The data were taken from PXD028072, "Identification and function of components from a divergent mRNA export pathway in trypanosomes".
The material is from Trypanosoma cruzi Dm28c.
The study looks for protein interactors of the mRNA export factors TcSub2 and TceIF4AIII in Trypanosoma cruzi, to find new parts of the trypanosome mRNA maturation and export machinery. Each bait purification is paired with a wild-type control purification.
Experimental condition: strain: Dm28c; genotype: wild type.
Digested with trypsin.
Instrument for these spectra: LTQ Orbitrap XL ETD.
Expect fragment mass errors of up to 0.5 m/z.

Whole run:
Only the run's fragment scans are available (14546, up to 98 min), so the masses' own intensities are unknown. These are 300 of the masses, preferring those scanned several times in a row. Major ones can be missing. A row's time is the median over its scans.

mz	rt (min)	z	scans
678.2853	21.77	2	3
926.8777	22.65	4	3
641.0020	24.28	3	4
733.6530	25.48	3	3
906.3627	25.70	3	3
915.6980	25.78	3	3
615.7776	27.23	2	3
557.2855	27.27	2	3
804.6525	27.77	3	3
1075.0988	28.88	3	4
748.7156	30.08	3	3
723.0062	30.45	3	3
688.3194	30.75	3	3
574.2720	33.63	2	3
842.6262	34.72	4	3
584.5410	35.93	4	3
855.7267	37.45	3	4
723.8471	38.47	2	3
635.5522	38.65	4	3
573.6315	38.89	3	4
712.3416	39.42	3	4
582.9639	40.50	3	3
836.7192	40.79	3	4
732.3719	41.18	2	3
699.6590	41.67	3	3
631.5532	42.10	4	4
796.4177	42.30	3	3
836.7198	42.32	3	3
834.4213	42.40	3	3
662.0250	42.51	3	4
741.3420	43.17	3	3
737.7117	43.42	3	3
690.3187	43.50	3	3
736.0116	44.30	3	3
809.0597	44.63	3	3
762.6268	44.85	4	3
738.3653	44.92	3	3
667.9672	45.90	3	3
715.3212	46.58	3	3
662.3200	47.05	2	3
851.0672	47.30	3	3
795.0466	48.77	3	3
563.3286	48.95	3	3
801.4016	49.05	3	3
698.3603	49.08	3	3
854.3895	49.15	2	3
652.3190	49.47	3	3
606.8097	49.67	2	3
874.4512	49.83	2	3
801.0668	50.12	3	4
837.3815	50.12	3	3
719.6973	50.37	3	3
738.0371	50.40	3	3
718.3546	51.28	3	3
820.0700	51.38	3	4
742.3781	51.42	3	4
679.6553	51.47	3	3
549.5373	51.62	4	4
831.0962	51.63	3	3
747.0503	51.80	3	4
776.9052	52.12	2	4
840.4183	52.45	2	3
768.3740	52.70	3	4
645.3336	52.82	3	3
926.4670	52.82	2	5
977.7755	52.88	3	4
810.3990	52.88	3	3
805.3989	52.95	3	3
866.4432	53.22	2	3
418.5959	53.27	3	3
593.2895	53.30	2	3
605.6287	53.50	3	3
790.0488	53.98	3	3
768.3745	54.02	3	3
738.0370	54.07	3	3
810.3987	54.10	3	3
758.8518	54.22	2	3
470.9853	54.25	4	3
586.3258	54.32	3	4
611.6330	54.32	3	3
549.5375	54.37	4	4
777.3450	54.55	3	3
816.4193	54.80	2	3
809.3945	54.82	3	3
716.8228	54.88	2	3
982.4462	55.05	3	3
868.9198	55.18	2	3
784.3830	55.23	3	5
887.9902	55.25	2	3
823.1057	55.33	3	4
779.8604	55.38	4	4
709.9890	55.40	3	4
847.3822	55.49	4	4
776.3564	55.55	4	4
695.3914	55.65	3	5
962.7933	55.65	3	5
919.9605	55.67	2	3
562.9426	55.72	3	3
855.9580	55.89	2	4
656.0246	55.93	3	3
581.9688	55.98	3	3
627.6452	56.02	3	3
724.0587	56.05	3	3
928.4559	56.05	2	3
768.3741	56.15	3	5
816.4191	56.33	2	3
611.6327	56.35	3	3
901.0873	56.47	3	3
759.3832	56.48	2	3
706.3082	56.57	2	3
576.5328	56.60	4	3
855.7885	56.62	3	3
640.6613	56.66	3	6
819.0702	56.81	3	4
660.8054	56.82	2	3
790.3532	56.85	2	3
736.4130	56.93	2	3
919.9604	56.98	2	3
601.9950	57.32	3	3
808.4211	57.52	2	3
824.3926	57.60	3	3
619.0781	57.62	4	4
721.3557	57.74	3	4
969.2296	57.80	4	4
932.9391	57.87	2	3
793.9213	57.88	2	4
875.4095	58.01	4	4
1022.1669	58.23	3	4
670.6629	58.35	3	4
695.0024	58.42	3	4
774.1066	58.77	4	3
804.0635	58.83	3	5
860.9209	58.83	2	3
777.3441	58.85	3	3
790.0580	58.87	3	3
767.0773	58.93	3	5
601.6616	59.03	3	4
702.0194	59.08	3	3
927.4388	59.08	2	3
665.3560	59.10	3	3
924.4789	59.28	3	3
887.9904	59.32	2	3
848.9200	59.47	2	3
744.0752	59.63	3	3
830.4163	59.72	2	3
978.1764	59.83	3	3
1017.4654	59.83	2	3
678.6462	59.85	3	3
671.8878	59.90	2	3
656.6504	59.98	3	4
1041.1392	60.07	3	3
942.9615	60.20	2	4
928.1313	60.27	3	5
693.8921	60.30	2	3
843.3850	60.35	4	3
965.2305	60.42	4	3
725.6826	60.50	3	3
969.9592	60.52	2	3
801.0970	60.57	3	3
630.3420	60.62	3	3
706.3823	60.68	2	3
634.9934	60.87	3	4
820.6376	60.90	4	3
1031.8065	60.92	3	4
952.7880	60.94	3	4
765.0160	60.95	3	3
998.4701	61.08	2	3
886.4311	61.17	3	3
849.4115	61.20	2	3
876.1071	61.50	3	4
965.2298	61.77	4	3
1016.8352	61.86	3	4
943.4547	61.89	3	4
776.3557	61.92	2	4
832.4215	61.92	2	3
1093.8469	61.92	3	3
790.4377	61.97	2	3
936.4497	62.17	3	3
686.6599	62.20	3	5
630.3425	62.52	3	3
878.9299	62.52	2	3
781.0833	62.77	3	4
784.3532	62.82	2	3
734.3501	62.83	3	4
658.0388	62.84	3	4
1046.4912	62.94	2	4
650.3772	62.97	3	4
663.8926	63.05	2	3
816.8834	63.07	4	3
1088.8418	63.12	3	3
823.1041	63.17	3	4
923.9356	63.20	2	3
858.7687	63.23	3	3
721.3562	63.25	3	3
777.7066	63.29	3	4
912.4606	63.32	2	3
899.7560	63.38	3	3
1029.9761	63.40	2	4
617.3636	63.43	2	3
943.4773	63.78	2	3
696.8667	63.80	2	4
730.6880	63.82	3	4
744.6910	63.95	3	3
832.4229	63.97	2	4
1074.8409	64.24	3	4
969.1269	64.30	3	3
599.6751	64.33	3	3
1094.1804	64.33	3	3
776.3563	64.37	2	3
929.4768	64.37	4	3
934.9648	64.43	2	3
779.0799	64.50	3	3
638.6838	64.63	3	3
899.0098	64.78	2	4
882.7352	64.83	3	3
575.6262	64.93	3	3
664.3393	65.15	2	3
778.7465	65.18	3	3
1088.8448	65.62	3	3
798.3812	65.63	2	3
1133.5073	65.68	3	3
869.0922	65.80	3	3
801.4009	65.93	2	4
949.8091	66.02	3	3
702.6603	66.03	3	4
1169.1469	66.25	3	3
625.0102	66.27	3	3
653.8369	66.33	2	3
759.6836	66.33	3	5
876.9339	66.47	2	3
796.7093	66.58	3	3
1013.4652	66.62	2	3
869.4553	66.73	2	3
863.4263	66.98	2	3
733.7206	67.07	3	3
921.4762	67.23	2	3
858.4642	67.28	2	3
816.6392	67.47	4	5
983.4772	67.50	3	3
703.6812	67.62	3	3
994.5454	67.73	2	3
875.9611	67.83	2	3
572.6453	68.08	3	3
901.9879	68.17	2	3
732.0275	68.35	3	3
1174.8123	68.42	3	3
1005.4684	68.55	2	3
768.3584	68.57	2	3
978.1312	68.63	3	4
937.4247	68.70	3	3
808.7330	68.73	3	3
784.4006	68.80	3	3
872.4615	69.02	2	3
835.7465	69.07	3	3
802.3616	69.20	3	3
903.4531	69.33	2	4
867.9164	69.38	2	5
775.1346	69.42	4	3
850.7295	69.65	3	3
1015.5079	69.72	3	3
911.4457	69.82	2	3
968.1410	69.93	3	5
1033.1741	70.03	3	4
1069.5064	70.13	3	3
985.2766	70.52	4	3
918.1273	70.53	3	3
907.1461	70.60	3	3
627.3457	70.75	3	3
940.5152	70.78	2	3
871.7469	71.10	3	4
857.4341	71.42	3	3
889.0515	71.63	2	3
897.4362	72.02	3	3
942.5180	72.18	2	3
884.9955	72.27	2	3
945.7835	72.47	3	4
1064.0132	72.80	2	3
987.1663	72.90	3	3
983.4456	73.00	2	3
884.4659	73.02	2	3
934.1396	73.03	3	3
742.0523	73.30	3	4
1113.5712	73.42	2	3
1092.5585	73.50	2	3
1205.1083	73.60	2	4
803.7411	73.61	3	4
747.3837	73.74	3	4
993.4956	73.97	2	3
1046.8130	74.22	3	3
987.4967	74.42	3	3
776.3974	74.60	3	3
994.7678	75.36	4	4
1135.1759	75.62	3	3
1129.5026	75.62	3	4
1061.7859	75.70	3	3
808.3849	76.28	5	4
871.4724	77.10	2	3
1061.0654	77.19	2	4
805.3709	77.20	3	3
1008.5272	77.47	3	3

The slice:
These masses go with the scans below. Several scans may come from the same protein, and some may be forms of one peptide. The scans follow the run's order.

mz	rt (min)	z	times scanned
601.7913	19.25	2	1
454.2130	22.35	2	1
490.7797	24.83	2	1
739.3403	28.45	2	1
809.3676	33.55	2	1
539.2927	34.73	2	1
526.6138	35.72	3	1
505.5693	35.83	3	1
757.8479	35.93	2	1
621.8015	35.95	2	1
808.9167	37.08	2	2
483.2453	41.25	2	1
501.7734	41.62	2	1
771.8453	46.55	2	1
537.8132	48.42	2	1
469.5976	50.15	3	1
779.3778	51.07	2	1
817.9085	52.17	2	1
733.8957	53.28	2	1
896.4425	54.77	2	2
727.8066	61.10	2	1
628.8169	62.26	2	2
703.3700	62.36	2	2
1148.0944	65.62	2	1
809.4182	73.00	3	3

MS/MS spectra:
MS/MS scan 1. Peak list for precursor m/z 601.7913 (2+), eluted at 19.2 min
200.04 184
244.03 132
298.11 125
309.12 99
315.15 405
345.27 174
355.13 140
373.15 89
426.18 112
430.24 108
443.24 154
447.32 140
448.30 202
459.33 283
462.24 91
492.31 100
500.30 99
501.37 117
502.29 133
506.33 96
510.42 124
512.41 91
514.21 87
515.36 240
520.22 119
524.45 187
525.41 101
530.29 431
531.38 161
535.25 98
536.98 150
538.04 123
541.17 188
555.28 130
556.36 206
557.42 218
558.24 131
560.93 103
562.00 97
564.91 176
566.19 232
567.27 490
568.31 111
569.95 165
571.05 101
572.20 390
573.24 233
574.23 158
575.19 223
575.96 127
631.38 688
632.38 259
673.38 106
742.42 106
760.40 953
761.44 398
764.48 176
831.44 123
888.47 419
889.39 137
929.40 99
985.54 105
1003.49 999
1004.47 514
Best candidate: AQDGAETANAVR - firm, 99%
Annotation:
m/z 345.27: y3+
m/z 459.33: y4+
m/z 530.29: y5+
m/z 631.38: y6+
m/z 760.40: y7+
m/z 831.44: y8+
m/z 888.47: y9+
m/z 1003.49: y10+
m/z 502.29: y10++
m/z 200.04: b2+
m/z 315.15: b3+
m/z 443.24: b5+
m/z 572.20: b6+
m/z 673.38: b7+
m/z 929.40: b10+
m/z 742.42: y7-H2O+
m/z 298.11: b3-NH3+
m/z 355.13: b4-NH3+
m/z 426.18: b5-NH3+
m/z 531.38: y5+ 13C
m/z 632.38: y6+ 13C
m/z 761.44: y7+ 13C
m/z 889.39: y9+ 13C
m/z 1004.47: y10+ 13C

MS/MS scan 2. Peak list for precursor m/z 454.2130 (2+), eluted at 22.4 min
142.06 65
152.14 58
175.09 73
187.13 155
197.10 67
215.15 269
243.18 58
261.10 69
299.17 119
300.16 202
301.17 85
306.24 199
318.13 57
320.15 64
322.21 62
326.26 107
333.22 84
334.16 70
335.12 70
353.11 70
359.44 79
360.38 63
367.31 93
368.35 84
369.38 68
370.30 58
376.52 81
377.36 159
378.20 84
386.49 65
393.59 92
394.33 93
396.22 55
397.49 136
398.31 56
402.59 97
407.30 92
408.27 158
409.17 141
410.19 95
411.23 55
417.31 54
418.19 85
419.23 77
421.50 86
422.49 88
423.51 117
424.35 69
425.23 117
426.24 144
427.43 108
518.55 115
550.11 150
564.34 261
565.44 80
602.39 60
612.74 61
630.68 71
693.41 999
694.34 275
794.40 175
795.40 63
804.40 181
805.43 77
Best candidate: LTEEEMR - good, 95%
Annotation:
m/z 175.09: y1+
m/z 306.24: y2+
m/z 564.34: y4+
m/z 693.41: y5+
m/z 794.40: y6+
m/z 215.15: b2+
m/z 602.39: b5+
m/z 417.31: y3-H2O+
m/z 197.10: b2-H2O+
m/z 326.26: b3-H2O+
m/z 187.13: a2+
m/z 565.44: y4+ 13C
m/z 694.34: y5+ 13C
m/z 795.40: y6+ 13C

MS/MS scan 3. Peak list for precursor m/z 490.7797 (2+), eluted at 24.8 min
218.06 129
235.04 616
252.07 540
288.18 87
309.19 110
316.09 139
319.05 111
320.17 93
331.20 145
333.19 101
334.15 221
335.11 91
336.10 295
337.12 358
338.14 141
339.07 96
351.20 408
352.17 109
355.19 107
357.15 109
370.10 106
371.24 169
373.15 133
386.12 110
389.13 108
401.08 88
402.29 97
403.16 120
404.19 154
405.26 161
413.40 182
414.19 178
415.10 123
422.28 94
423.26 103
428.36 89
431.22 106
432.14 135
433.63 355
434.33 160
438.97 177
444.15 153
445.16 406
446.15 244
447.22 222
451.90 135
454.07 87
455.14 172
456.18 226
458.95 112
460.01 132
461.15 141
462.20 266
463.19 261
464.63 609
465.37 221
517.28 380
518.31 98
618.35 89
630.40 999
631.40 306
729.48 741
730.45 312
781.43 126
Best candidate: NHVLGEIAK - firm, 99%
Annotation:
m/z 218.06: y2+
m/z 331.20: y3+
m/z 517.28: y5+
m/z 630.40: y6+
m/z 729.48: y7+
m/z 433.63: y8++
m/z 252.07: b2+
m/z 351.20: b3+
m/z 235.04: b2-NH3+
m/z 333.19: b3-H2O+
m/z 334.15: b3-NH3+
m/z 352.17: b3+ 13C
m/z 518.31: y5+ 13C
m/z 631.40: y6+ 13C
m/z 730.45: y7+ 13C

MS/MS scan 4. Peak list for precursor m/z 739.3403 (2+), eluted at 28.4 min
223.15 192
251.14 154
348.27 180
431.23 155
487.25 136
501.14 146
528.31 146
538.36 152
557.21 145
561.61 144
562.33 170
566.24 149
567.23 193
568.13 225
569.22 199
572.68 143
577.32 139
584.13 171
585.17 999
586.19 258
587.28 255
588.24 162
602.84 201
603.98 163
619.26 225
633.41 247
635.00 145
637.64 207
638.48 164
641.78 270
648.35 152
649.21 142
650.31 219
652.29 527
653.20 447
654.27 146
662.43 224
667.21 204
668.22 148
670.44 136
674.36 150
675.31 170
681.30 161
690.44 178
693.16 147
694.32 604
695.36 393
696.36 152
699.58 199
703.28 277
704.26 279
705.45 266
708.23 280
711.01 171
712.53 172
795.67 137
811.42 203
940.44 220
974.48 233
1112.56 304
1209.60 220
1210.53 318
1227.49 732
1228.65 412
Best candidate: HIDTAC[Carbamidomethyl]IYNNEK - firm, 99%
Annotation:
m/z 667.21: y5+
m/z 940.44: y7+
m/z 1112.56: y9+
m/z 1227.49: y10+
m/z 251.14: b2+
m/z 538.36: b5+
m/z 811.42: b7+
m/z 974.48: b8+
m/z 487.25: y4-NH3+
m/z 650.31: y5-NH3+
m/z 1210.53: y10-NH3+
m/z 348.27: b3-H2O+
m/z 223.15: a2+
m/z 1228.65: y10+ 13C

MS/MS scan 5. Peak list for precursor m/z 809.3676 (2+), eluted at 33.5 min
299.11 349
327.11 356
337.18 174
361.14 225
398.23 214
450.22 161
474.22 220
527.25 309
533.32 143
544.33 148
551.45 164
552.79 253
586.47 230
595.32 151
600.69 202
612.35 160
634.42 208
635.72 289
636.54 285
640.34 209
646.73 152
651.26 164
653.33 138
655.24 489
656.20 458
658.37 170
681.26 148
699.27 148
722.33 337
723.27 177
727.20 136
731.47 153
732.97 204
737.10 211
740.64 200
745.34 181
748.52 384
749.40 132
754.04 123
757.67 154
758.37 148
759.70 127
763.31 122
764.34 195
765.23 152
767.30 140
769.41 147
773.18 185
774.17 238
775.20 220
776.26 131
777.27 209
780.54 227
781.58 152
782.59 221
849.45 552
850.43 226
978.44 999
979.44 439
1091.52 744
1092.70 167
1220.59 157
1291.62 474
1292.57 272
Best candidate: YYAEIETNTEEQK - firm, 99%
Annotation:
m/z 533.32: y4+
m/z 634.42: y5+
m/z 748.52: y6+
m/z 849.45: y7+
m/z 978.44: y8+
m/z 1091.52: y9+
m/z 1220.59: y10+
m/z 1291.62: y11+
m/z 327.11: b2+
m/z 398.23: b3+
m/z 527.25: b4+
m/z 640.34: b5+
m/z 769.41: b6+
m/z 299.11: a2+
m/z 612.35: a5+
m/z 749.40: y6+ 13C
m/z 850.43: y7+ 13C
m/z 979.44: y8+ 13C
m/z 1092.70: y9+ 13C
m/z 1292.57: y11+ 13C

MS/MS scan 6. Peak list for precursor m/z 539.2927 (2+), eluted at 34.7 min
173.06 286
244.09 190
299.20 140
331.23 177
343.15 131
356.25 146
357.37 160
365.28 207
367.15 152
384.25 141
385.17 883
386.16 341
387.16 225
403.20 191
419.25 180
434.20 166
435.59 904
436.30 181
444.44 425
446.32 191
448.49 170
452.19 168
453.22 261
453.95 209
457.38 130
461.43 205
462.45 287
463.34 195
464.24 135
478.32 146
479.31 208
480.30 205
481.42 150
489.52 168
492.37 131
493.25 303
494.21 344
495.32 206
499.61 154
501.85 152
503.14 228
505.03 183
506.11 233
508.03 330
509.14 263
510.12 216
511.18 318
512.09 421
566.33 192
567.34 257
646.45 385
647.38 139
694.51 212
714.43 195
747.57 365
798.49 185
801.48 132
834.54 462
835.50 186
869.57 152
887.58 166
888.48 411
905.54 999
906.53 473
Best candidate: TAASTLSDIAK - firm, 99%
Annotation:
m/z 446.32: y4+
m/z 646.45: y6+
m/z 747.57: y7+
m/z 834.54: y8+
m/z 905.54: y9+
m/z 173.06: b2+
m/z 244.09: b3+
m/z 887.58: y9-H2O+
m/z 331.23: b4+ or y3+
m/z 647.38: y6+ 13C
m/z 835.50: y8+ 13C
m/z 906.53: y9+ 13C

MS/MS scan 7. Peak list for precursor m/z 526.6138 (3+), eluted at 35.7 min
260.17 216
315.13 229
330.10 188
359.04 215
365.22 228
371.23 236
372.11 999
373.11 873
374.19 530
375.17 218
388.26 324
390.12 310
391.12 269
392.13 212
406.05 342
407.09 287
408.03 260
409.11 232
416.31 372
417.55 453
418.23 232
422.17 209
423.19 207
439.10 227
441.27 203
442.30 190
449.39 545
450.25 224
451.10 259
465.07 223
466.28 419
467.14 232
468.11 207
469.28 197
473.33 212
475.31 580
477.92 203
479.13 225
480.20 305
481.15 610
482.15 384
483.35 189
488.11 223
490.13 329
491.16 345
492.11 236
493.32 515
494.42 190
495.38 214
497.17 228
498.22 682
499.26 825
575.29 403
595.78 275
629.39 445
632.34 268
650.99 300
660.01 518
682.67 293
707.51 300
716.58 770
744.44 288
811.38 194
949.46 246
Best candidate: VHGAPLGDSDIQQLK - firm, 99%
Annotation:
m/z 260.17: y2+
m/z 388.26: y3+
m/z 629.39: y5+
m/z 744.44: y6+
m/z 416.31: y7++
m/z 365.22: b4+
m/z 575.29: b6+
m/z 632.34: b7+
m/z 417.55: b9++
m/z 949.46: b10+
m/z 475.31: b10++
m/z 595.78: b12++
m/z 660.01: b13++
m/z 716.58: b14++
m/z 371.23: y3-NH3+
m/z 498.22: y4-H2O+
m/z 707.51: b14-H2O++

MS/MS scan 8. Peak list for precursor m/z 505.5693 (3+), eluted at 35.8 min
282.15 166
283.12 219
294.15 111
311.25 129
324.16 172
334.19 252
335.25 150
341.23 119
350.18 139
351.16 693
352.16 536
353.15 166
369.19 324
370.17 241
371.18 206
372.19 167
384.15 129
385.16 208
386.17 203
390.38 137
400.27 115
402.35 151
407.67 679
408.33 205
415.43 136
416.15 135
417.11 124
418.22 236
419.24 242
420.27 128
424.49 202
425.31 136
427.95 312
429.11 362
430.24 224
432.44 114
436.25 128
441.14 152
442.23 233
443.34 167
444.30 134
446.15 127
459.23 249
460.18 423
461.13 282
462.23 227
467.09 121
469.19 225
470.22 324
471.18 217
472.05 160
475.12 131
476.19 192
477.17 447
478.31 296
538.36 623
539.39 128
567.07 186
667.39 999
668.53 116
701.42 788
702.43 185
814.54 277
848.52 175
Best candidate: HIDTAYFYNNEK - fair, 75%
Annotation:
m/z 390.38: y3+
m/z 667.39: y5+
m/z 814.54: y6+
m/z 407.67: y6++
m/z 538.36: b5+
m/z 701.42: b6+
m/z 351.16: b6++
m/z 848.52: b7+
m/z 539.39: b5+ 13C
m/z 668.53: y5+ 13C
m/z 702.43: b6+ 13C

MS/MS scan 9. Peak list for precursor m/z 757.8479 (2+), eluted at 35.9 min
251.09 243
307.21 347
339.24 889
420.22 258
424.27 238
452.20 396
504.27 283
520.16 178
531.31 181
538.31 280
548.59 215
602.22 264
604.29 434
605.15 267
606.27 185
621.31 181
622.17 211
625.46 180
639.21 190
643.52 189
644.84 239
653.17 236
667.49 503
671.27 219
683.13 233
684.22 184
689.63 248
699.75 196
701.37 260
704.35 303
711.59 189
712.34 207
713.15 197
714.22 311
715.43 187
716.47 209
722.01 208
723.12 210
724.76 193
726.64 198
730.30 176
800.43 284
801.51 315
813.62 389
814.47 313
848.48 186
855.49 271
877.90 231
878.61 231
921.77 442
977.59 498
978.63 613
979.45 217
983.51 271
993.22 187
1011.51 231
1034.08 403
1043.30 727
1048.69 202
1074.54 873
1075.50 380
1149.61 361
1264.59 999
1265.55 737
Best candidate: HIDTAYFYNNEK - firm, 99%
Annotation:
m/z 504.27: y4+
m/z 667.49: y5+
m/z 814.47: y6+
m/z 977.59: y7+
m/z 1048.69: y8+
m/z 1149.61: y9+
m/z 1264.59: y10+
m/z 689.63: y11++
m/z 251.09: b2+
m/z 538.31: b5+
m/z 701.37: b6+
m/z 848.48: b7+
m/z 1011.51: b8+
m/z 983.51: a8+
m/z 1265.55: y10+ 13C

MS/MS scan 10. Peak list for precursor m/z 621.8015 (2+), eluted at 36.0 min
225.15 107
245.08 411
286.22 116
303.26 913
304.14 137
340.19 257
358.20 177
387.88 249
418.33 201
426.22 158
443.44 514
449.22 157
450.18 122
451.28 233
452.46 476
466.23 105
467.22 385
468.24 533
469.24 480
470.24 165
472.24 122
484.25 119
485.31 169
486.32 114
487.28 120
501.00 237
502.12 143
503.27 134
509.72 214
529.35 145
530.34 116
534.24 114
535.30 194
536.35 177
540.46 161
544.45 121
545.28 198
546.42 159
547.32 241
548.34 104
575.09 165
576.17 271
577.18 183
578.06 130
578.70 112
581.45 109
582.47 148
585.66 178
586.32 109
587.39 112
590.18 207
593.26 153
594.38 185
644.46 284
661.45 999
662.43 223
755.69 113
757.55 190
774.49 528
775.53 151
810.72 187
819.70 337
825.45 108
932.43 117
Best candidate: [Gln->pyro-Glu]-QIDELNEDKR - firm, 99%
Annotation:
m/z 303.26: y2+
m/z 418.33: y3+
m/z 547.32: y4+
m/z 661.45: y5+
m/z 774.49: y6+
m/z 387.88: y6++
m/z 452.46: y7++
m/z 225.15: b2+
m/z 340.19: b3+
m/z 825.45: b7+
m/z 286.22: y2-NH3+
m/z 529.35: y4-H2O+
m/z 451.28: b4-H2O+
m/z 548.34: y4+ 13C
m/z 662.43: y5+ 13C
m/z 775.53: y6+ 13C

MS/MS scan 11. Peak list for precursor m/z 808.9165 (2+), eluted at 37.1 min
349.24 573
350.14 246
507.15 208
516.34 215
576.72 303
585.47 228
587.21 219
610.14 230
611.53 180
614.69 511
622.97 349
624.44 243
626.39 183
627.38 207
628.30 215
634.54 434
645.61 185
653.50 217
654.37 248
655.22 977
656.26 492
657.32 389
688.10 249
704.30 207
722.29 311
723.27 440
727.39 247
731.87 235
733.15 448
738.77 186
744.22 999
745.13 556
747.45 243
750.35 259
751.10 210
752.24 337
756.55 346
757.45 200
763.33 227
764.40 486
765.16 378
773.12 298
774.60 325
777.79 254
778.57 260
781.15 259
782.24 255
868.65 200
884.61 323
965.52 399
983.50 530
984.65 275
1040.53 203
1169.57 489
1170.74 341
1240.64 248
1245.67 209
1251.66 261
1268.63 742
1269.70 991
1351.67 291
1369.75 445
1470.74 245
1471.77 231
Best candidate: ESGVPREEVWVTTK - firm, 99%
Annotation:
m/z 349.24: y3+
m/z 622.97: y10++
m/z 626.39: b6+
m/z 983.50: b9+
m/z 1169.57: b10+
m/z 585.47: b10++
m/z 1268.63: b11+
m/z 1369.75: b12+
m/z 1470.74: b13+
m/z 965.52: b9-H2O+
m/z 1251.66: b11-NH3+
m/z 1351.67: b12-H2O+
m/z 1240.64: a11+
m/z 984.65: b9+ 13C
m/z 1170.74: b10+ 13C
m/z 1471.77: b13+ 13C

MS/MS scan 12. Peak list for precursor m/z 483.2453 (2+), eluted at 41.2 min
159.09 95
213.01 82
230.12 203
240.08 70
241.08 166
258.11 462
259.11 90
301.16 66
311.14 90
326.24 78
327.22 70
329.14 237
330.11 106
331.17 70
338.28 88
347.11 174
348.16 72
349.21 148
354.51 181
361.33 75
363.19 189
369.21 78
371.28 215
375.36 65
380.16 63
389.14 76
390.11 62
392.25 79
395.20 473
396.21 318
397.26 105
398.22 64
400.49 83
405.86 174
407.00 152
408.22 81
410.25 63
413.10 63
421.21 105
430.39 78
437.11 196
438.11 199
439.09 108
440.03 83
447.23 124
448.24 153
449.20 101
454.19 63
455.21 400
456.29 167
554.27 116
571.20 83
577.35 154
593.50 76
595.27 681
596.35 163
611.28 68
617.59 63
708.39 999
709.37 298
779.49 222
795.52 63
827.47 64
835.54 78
Best candidate: WAIEAGYR - firm, 99%
Annotation:
m/z 338.28: y2+
m/z 395.20: y3+
m/z 595.27: y5+
m/z 708.39: y6+
m/z 779.49: y7+
m/z 258.11: b2+
m/z 371.28: b3+
m/z 571.20: b5+
m/z 240.08: b2-H2O+
m/z 230.12: a2+
m/z 596.35: y5+ 13C
m/z 709.37: y6+ 13C

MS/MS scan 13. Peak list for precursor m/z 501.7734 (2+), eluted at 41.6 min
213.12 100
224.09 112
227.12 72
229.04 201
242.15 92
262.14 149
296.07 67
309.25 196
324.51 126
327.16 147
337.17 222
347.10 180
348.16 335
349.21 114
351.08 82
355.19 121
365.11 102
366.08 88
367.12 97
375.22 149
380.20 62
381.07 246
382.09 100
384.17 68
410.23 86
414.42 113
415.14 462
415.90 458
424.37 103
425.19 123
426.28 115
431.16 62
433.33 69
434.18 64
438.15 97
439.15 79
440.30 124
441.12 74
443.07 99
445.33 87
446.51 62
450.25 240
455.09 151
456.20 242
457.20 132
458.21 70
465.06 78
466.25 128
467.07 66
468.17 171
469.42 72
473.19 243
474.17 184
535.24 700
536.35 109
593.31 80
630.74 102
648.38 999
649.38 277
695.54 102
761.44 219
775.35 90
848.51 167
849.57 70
Best candidate: GPSIIC[Carbamidomethyl]LSR - firm, 99%
Annotation:
m/z 262.14: y2+
m/z 375.22: y3+
m/z 535.24: y4+
m/z 648.38: y5+
m/z 761.44: y6+
m/z 848.51: y7+
m/z 242.15: b3+
m/z 355.19: b4+
m/z 468.17: b5+
m/z 224.09: b3-H2O+
m/z 337.17: b4-H2O+
m/z 450.25: b5-H2O+
m/z 536.35: y4+ 13C
m/z 649.38: y5+ 13C
m/z 849.57: y7+ 13C

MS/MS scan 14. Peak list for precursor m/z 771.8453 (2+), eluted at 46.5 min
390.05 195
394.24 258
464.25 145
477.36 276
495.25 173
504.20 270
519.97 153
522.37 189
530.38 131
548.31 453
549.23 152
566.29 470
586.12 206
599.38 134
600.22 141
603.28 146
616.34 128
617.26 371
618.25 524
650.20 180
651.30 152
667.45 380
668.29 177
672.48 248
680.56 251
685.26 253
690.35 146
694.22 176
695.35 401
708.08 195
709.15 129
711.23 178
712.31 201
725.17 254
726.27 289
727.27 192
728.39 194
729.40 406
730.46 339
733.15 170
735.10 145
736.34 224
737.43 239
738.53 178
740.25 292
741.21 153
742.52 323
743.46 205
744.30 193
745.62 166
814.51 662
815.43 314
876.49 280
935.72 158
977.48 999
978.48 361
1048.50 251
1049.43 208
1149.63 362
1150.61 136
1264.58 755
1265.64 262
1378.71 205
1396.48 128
Compared with scan 9, this peptide measures about 27.99 Da heavier. Recurring here: scan 9's y4+, y5+, y6+, y7+, y8+, y9+ and y10+. Moved by the same mass: scan 9's b5+ to 566.29, b6+ to 729.40, b7+ to 876.49.
Best candidate: [Formyl]-HIDTAYFYNNEK - good, 85%
Annotation:
m/z 504.20: y4+
m/z 667.45: y5+
m/z 814.51: y6+
m/z 977.48: y7+
m/z 1048.50: y8+
m/z 1149.63: y9+
m/z 1264.58: y10+
m/z 394.24: b3+
m/z 495.25: b4+
m/z 566.29: b5+
m/z 729.40: b6+
m/z 876.49: b7+
m/z 477.36: b4-H2O+
m/z 548.31: b5-H2O+
m/z 1378.71: b11-H2O+
m/z 549.23: b5-H2O+ 13C
m/z 668.29: y5+ 13C
m/z 815.43: y6+ 13C
m/z 978.48: y7+ 13C
m/z 1049.43: y8+ 13C
m/z 1150.61: y9+ 13C
m/z 1265.64: y10+ 13C

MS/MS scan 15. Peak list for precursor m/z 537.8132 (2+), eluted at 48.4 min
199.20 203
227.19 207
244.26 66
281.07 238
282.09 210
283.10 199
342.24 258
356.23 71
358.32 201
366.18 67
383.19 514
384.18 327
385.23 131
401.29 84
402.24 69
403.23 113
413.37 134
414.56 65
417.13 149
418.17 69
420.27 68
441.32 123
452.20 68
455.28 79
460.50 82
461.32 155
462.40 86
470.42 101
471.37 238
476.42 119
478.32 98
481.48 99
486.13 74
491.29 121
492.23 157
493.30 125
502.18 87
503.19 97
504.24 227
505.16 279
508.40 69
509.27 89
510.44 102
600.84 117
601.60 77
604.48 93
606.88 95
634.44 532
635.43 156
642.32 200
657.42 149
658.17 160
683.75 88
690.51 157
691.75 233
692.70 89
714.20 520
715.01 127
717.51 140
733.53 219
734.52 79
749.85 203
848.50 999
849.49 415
Best candidate: LLDVYLNPK - firm, 99%
Annotation:
m/z 244.26: y2+
m/z 358.32: y3+
m/z 471.37: y4+
m/z 634.44: y5+
m/z 733.53: y6+
m/z 848.50: y7+
m/z 481.48: y8++
m/z 342.24: b3+
m/z 441.32: b4+
m/z 604.48: b5+
m/z 717.51: b6+
m/z 199.20: a2+
m/z 227.19: b2+ or y2-NH3+
m/z 635.43: y5+ 13C
m/z 734.52: y6+ 13C
m/z 849.49: y7+ 13C

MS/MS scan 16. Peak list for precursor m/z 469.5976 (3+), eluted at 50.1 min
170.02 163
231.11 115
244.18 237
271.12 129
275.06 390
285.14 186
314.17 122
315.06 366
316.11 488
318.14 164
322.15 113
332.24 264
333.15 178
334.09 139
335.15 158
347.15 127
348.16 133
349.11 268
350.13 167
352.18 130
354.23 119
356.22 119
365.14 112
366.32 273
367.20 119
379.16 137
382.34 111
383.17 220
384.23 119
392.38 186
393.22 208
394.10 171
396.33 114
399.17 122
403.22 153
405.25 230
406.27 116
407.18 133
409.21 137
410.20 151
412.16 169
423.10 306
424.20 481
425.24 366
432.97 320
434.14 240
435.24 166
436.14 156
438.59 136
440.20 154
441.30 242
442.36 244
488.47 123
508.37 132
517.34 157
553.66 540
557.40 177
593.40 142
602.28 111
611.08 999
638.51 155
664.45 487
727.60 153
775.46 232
Best candidate: WDIQHGIVTIPK - good, 90%
Annotation:
m/z 244.18: y2+
m/z 557.40: y5+
m/z 727.60: y7+
m/z 432.97: y8++
m/z 553.66: y10++
m/z 611.08: y11++

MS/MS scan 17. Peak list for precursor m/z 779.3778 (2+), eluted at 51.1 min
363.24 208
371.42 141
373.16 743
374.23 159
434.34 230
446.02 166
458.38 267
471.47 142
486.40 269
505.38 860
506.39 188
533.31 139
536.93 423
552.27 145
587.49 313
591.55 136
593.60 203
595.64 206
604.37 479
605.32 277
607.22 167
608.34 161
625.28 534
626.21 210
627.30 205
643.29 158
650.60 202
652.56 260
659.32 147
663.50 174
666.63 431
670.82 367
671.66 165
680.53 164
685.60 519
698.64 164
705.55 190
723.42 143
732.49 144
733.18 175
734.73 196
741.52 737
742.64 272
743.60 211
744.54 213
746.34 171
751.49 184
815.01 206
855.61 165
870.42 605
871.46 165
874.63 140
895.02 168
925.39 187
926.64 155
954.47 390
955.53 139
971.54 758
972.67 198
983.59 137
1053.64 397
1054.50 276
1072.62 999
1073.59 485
Best candidate: [Gln->pyro-Glu]-QFNITTEHVAAMGR - firm, 99%
Annotation:
m/z 363.24: y3+
m/z 434.34: y4+
m/z 505.38: y5+
m/z 604.37: y6+
m/z 741.52: y7+
m/z 371.42: y7++
m/z 870.42: y8+
m/z 971.54: y9+
m/z 1072.62: y10+
m/z 536.93: y10++
m/z 593.60: y11++
m/z 650.60: y12++
m/z 373.16: b3+
m/z 587.49: b5+
m/z 954.47: b8+
m/z 1053.64: b9+
m/z 458.38: a4+
m/z 486.40: b4+ or y9++
m/z 374.23: b3+ 13C
m/z 506.39: y5+ 13C
m/z 742.64: y7+ 13C
m/z 871.46: y8+ 13C
m/z 955.53: b8+ 13C
m/z 972.67: y9+ 13C
m/z 1054.50: b9+ 13C
m/z 1073.59: y10+ 13C

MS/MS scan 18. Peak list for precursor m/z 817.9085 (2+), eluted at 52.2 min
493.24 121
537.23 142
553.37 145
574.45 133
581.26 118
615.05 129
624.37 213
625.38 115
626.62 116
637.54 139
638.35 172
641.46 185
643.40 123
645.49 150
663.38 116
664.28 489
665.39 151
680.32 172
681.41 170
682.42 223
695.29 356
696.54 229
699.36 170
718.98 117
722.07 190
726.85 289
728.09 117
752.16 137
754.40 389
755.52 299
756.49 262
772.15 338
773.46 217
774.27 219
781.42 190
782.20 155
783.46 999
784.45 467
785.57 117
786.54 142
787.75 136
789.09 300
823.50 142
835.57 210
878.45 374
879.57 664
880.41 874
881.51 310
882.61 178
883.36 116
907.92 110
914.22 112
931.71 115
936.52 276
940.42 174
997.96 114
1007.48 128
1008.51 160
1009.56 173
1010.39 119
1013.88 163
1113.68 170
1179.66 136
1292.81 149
Best candidate: DAGVLNEIQASGAYAR - good, 90%
Annotation:
m/z 537.23: y5+
m/z 624.37: y6+
m/z 695.29: y7+
m/z 823.50: y8+
m/z 936.52: y9+
m/z 1179.66: y11+
m/z 1292.81: y12+
m/z 699.36: b7+
m/z 940.42: b9+
m/z 553.37: b6-NH3+
m/z 682.42: b7-NH3+
m/z 625.38: y6+ 13C

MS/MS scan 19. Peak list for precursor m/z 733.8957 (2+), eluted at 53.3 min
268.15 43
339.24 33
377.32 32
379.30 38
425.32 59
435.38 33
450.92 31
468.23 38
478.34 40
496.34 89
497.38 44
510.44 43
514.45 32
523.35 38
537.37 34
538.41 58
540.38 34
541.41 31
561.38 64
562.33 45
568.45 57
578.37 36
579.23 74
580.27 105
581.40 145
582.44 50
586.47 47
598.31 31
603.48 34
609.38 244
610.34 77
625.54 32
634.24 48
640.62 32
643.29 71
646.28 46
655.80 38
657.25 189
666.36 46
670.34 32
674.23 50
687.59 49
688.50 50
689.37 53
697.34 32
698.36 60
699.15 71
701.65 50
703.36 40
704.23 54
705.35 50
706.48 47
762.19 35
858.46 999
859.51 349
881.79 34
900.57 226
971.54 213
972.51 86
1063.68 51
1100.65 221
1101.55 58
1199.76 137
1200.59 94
Best candidate: APVVELPSLEEAGR - firm, 99%
Annotation:
m/z 561.38: y5+
m/z 858.46: y8+
m/z 971.54: y9+
m/z 1100.65: y10+
m/z 1199.76: y11+
m/z 268.15: b3+
m/z 496.34: b5+
m/z 609.38: b6+
m/z 706.48: b7+
m/z 478.34: b5-H2O+
m/z 688.50: b7-H2O+
m/z 339.24: a4+
m/z 581.40: a6+
m/z 610.34: b6+ 13C
m/z 859.51: y8+ 13C
m/z 972.51: y9+ 13C
m/z 1101.55: y10+ 13C
m/z 1200.59: y11+ 13C

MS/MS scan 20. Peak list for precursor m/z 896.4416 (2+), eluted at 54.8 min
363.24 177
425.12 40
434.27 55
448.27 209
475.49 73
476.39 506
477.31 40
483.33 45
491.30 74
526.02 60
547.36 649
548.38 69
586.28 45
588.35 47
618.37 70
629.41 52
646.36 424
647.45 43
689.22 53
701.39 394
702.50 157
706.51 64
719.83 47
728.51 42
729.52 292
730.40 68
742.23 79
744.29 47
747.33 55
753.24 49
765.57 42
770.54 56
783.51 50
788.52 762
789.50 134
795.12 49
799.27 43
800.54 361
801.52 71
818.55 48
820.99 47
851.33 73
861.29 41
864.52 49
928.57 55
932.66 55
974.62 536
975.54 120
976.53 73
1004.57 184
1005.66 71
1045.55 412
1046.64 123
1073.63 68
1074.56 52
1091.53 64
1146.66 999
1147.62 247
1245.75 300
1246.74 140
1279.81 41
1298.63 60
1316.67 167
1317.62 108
Best candidate: [Gln->pyro-Glu]-QHNIAVTAWSPLGSGDR - firm, 99%
Annotation:
m/z 434.27: y4+
m/z 491.30: y5+
m/z 701.39: y7+
m/z 788.52: y8+
m/z 974.62: y9+
m/z 1045.55: y10+
m/z 1146.66: y11+
m/z 1245.75: y12+
m/z 1316.67: y13+
m/z 363.24: b3+
m/z 476.39: b4+
m/z 547.36: b5+
m/z 646.36: b6+
m/z 747.33: b7+
m/z 818.55: b8+
m/z 1004.57: b9+
m/z 1091.53: b10+
m/z 770.54: y8-H2O+
m/z 629.41: b6-NH3+
m/z 729.52: b7-H2O+
m/z 800.54: b8-H2O+
m/z 1073.63: b10-H2O+
m/z 448.27: a4+
m/z 618.37: a6+
m/z 477.31: b4+ 13C
m/z 548.38: b5+ 13C
m/z 647.45: b6+ 13C
m/z 702.50: y7+ 13C
m/z 789.50: y8+ 13C
m/z 975.54: y9+ 13C
m/z 1005.66: b9+ 13C
m/z 1046.64: y10+ 13C
m/z 1147.62: y11+ 13C
m/z 1246.74: y12+ 13C
m/z 1317.62: y13+ 13C

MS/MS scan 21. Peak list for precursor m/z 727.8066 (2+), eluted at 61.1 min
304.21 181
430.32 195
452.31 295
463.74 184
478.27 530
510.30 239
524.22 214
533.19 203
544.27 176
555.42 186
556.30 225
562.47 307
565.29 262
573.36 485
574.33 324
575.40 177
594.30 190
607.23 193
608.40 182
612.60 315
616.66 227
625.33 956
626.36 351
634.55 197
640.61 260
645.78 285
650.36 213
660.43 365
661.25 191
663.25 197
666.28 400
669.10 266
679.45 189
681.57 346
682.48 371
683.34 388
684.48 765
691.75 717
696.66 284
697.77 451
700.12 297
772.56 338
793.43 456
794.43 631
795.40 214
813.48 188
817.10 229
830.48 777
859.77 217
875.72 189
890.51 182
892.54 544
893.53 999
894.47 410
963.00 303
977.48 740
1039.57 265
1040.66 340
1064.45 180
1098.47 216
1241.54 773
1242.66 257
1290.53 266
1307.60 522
Best candidate: IGADPDNFFSGGEE - good, 90%
Annotation:
m/z 478.27: y5+
m/z 625.33: y6+
m/z 772.56: y7+
m/z 1098.47: y10+
m/z 683.34: b7+
m/z 830.48: b8+
m/z 977.48: b9+
m/z 1064.45: b10+
m/z 1307.60: b13+
m/z 813.48: b8-NH3+
m/z 1290.53: b13-NH3+
m/z 626.36: y6+ 13C

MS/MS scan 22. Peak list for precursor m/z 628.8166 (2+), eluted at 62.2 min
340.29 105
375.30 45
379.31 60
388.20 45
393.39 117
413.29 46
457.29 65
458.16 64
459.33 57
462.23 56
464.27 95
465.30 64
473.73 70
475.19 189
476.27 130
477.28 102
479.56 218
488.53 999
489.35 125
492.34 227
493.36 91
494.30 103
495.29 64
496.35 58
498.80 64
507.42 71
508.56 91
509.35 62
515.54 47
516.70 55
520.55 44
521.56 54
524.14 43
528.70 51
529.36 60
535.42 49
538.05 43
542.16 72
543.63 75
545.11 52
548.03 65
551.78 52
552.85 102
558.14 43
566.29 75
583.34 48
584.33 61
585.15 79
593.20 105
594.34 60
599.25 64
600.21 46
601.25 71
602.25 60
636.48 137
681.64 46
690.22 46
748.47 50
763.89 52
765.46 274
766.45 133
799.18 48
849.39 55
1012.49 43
Best candidate: [Gln->pyro-Glu]-QGLPLEENFAR - firm, 99%
Annotation:
m/z 393.39: y3+
m/z 507.42: y4+
m/z 636.48: y5+
m/z 765.46: y6+
m/z 488.53: y8++
m/z 379.31: b4+
m/z 492.34: b5+
m/z 375.30: y3-H2O+
m/z 748.47: y6-NH3+
m/z 479.56: y8-H2O++
m/z 493.36: b5+ 13C
m/z 766.45: y6+ 13C

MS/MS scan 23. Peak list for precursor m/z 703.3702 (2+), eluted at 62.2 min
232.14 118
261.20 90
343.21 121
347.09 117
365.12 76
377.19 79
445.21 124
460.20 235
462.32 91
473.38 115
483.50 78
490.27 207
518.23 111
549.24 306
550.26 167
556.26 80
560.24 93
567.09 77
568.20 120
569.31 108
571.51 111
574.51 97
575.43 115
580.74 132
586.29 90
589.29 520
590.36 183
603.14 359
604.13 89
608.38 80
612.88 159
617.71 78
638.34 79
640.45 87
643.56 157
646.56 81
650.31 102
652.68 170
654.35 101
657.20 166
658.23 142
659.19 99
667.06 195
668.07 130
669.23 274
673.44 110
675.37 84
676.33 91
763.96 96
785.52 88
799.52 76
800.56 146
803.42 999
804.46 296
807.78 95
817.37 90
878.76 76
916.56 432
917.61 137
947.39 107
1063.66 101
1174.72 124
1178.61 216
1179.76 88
Best candidate: LNDFLTLELDGR - firm, 99%
Annotation:
m/z 232.14: y2+
m/z 347.09: y3+
m/z 460.20: y4+
m/z 589.29: y5+
m/z 803.42: y7+
m/z 916.56: y8+
m/z 1063.66: y9+
m/z 1178.61: y10+
m/z 343.21: b3+
m/z 490.27: b4+
m/z 603.14: b5+
m/z 817.37: b7+
m/z 1174.72: b10+
m/z 586.29: b5-NH3+
m/z 799.52: b7-H2O+
m/z 462.32: a4+
m/z 676.33: a6+
m/z 590.36: y5+ 13C
m/z 604.13: b5+ 13C
m/z 804.46: y7+ 13C
m/z 917.61: y8+ 13C
m/z 1179.76: y10+ 13C

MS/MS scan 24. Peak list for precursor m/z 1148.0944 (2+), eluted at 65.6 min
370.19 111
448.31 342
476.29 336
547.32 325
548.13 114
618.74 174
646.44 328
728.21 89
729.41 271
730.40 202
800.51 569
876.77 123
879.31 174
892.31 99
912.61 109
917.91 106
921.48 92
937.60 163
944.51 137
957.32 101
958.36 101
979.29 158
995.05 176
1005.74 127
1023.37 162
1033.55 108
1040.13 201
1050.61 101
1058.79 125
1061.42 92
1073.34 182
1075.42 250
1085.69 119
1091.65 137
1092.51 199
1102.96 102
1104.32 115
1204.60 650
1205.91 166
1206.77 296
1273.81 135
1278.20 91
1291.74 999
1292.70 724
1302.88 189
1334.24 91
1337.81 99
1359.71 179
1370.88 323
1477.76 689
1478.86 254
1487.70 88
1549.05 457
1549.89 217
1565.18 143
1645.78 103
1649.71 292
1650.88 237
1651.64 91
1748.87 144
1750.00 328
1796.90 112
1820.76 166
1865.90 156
Best candidate: [Gln->pyro-Glu]-QHNIAVTAWSPLGSGYEAGILK - firm, 98%
Annotation:
m/z 937.60: y9+
m/z 1204.60: y12+
m/z 1291.74: y13+
m/z 1477.76: y14+
m/z 1549.05: y15+
m/z 1649.71: y16+
m/z 1748.87: y17+
m/z 476.29: b4+
m/z 547.32: b5+
m/z 646.44: b6+
m/z 1091.65: b10+
m/z 1865.90: b18+
m/z 729.41: b7-H2O+
m/z 800.51: b8-H2O+
m/z 448.31: a4+
m/z 1273.81: y13-H2O+ or a12+
m/z 548.13: b5+ 13C
m/z 1292.70: y13+ 13C
m/z 1478.86: y14+ 13C
m/z 1549.89: y15+ 13C
m/z 1650.88: y16+ 13C

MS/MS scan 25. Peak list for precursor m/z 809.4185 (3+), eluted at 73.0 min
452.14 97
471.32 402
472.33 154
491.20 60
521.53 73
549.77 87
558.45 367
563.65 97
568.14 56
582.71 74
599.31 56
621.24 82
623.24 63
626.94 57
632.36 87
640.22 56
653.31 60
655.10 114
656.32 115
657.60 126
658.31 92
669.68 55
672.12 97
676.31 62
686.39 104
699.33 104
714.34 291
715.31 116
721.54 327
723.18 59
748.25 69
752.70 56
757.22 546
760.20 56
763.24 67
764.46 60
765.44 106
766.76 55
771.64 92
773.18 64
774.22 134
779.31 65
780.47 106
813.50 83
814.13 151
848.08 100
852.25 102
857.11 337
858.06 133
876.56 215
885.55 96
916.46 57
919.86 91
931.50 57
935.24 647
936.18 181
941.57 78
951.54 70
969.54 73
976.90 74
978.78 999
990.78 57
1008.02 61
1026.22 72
Best candidate: ATGETPSEEELILAALSGVSPAQR - good, 90%
Annotation:
m/z 471.32: y4+
m/z 558.45: y5+
m/z 657.60: y6+
m/z 714.34: y7+
m/z 763.24: y15++
m/z 721.54: b14++
m/z 757.22: b15++
m/z 813.50: b16++
m/z 857.11: b17++
m/z 885.55: b18++
m/z 935.24: b19++
m/z 978.78: b20++
m/z 848.08: b17-H2O++
m/z 876.56: b18-H2O++
m/z 472.33: y4+ 13C
m/z 715.31: y7+ 13C

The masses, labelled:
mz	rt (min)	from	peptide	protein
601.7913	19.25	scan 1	AQDGAETANAVR	Tc00.1047053511287.49
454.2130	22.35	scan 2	LTEEEMR	Tc00.1047053511287.49
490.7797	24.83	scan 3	NHVLGEIAK	Tc00.1047053511287.49
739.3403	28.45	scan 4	HIDTAC[Carbamidomethyl]IYNNEK	a variant or close relative of Tc00.1047053511287.49
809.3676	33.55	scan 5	YYAEIETNTEEQK	14-3-3 protein (V5C116)
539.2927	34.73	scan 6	TAASTLSDIAK	Sperm-associated antigen 6 (V5D560)
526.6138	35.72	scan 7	VHGAPLGDSDIQQLK	Transketolase (V5BF33)
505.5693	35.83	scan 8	HIDTAYFYNNEK (uncertain)	a variant or close relative of Tc00.1047053511287.49, if the peptide is right
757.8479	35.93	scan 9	HIDTAYFYNNEK	a variant or close relative of Tc00.1047053511287.49
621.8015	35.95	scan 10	[Gln->pyro-Glu]-QIDELNEDKR	Tc00.1047053511287.49
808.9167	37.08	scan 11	ESGVPREEVWVTTK	Tc00.1047053511287.49
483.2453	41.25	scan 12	WAIEAGYR	Tc00.1047053511287.49
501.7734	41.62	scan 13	GPSIIC[Carbamidomethyl]LSR	Transketolase (V5BF33)
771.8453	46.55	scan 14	[Formyl]-HIDTAYFYNNEK	a variant or close relative of Tc00.1047053511287.49
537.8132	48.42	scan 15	LLDVYLNPK	Sperm-associated antigen 6 (V5D560)
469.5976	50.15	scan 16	WDIQHGIVTIPK	Tc00.1047053511287.49
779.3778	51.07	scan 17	[Gln->pyro-Glu]-QFNITTEHVAAMGR	Transketolase (V5BF33)
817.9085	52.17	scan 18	DAGVLNEIQASGAYAR	Putative retrotransposon hot spot (RHS) protein (A0A2V2UMS1)
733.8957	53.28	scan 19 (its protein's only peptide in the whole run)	APVVELPSLEEAGR	3-hydroxy-3-methylglutaryl coenzyme A reductase (V5B780) (rests on one peptide)
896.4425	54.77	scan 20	[Gln->pyro-Glu]-QHNIAVTAWSPLGSGDR	a variant or close relative of Tc00.1047053511287.49
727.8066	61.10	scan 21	IGADPDNFFSGGEE	a variant or close relative of Tc00.1047053511287.49
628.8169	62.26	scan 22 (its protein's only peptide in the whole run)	[Gln->pyro-Glu]-QGLPLEENFAR	Retrotransposon hot spot (RHS) protein (V5B215) (rests on one peptide)
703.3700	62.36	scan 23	LNDFLTLELDGR	Putative retrotransposon hot spot (RHS) protein (A0A2V2UMS1)
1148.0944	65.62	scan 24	[Gln->pyro-Glu]-QHNIAVTAWSPLGSGYEAGILK	a variant or close relative of Tc00.1047053511287.49
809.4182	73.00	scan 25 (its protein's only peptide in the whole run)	ATGETPSEEELILAALSGVSPAQR	Eukaryotic translation initiation factor 3 subunit a (V5D8P7) (rests on one peptide)

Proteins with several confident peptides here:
- Scans 1, 2, 3, 4, 9, 10, 11, 12, 14, 16, 20, 21 and 24: 12 peptides of 9,11-endoperoxide prostaglandin H2 reductase (Tc00.1047053511287.49, Q4DJ07) or of its close relatives. Scan 8 may belong here too.
- Scans 6 and 15: 2 peptides of Sperm-associated antigen 6 (TCDM_09750, V5D560). These scans cover residues 186-196 and 383-391 of its 513 residues.
- Scans 7, 13 and 17: 3 peptides of Transketolase (TCDM_07253, V5BF33). These scans cover residues 263-277, 514-522 and 641-654 of its 672 residues.
- Scans 18 and 23: 2 peptides of Putative retrotransposon hot spot (RHS) protein (C4B63_166g23, A0A2V2UMS1). These scans cover residues 219-230 and 254-269 of its 1072 residues.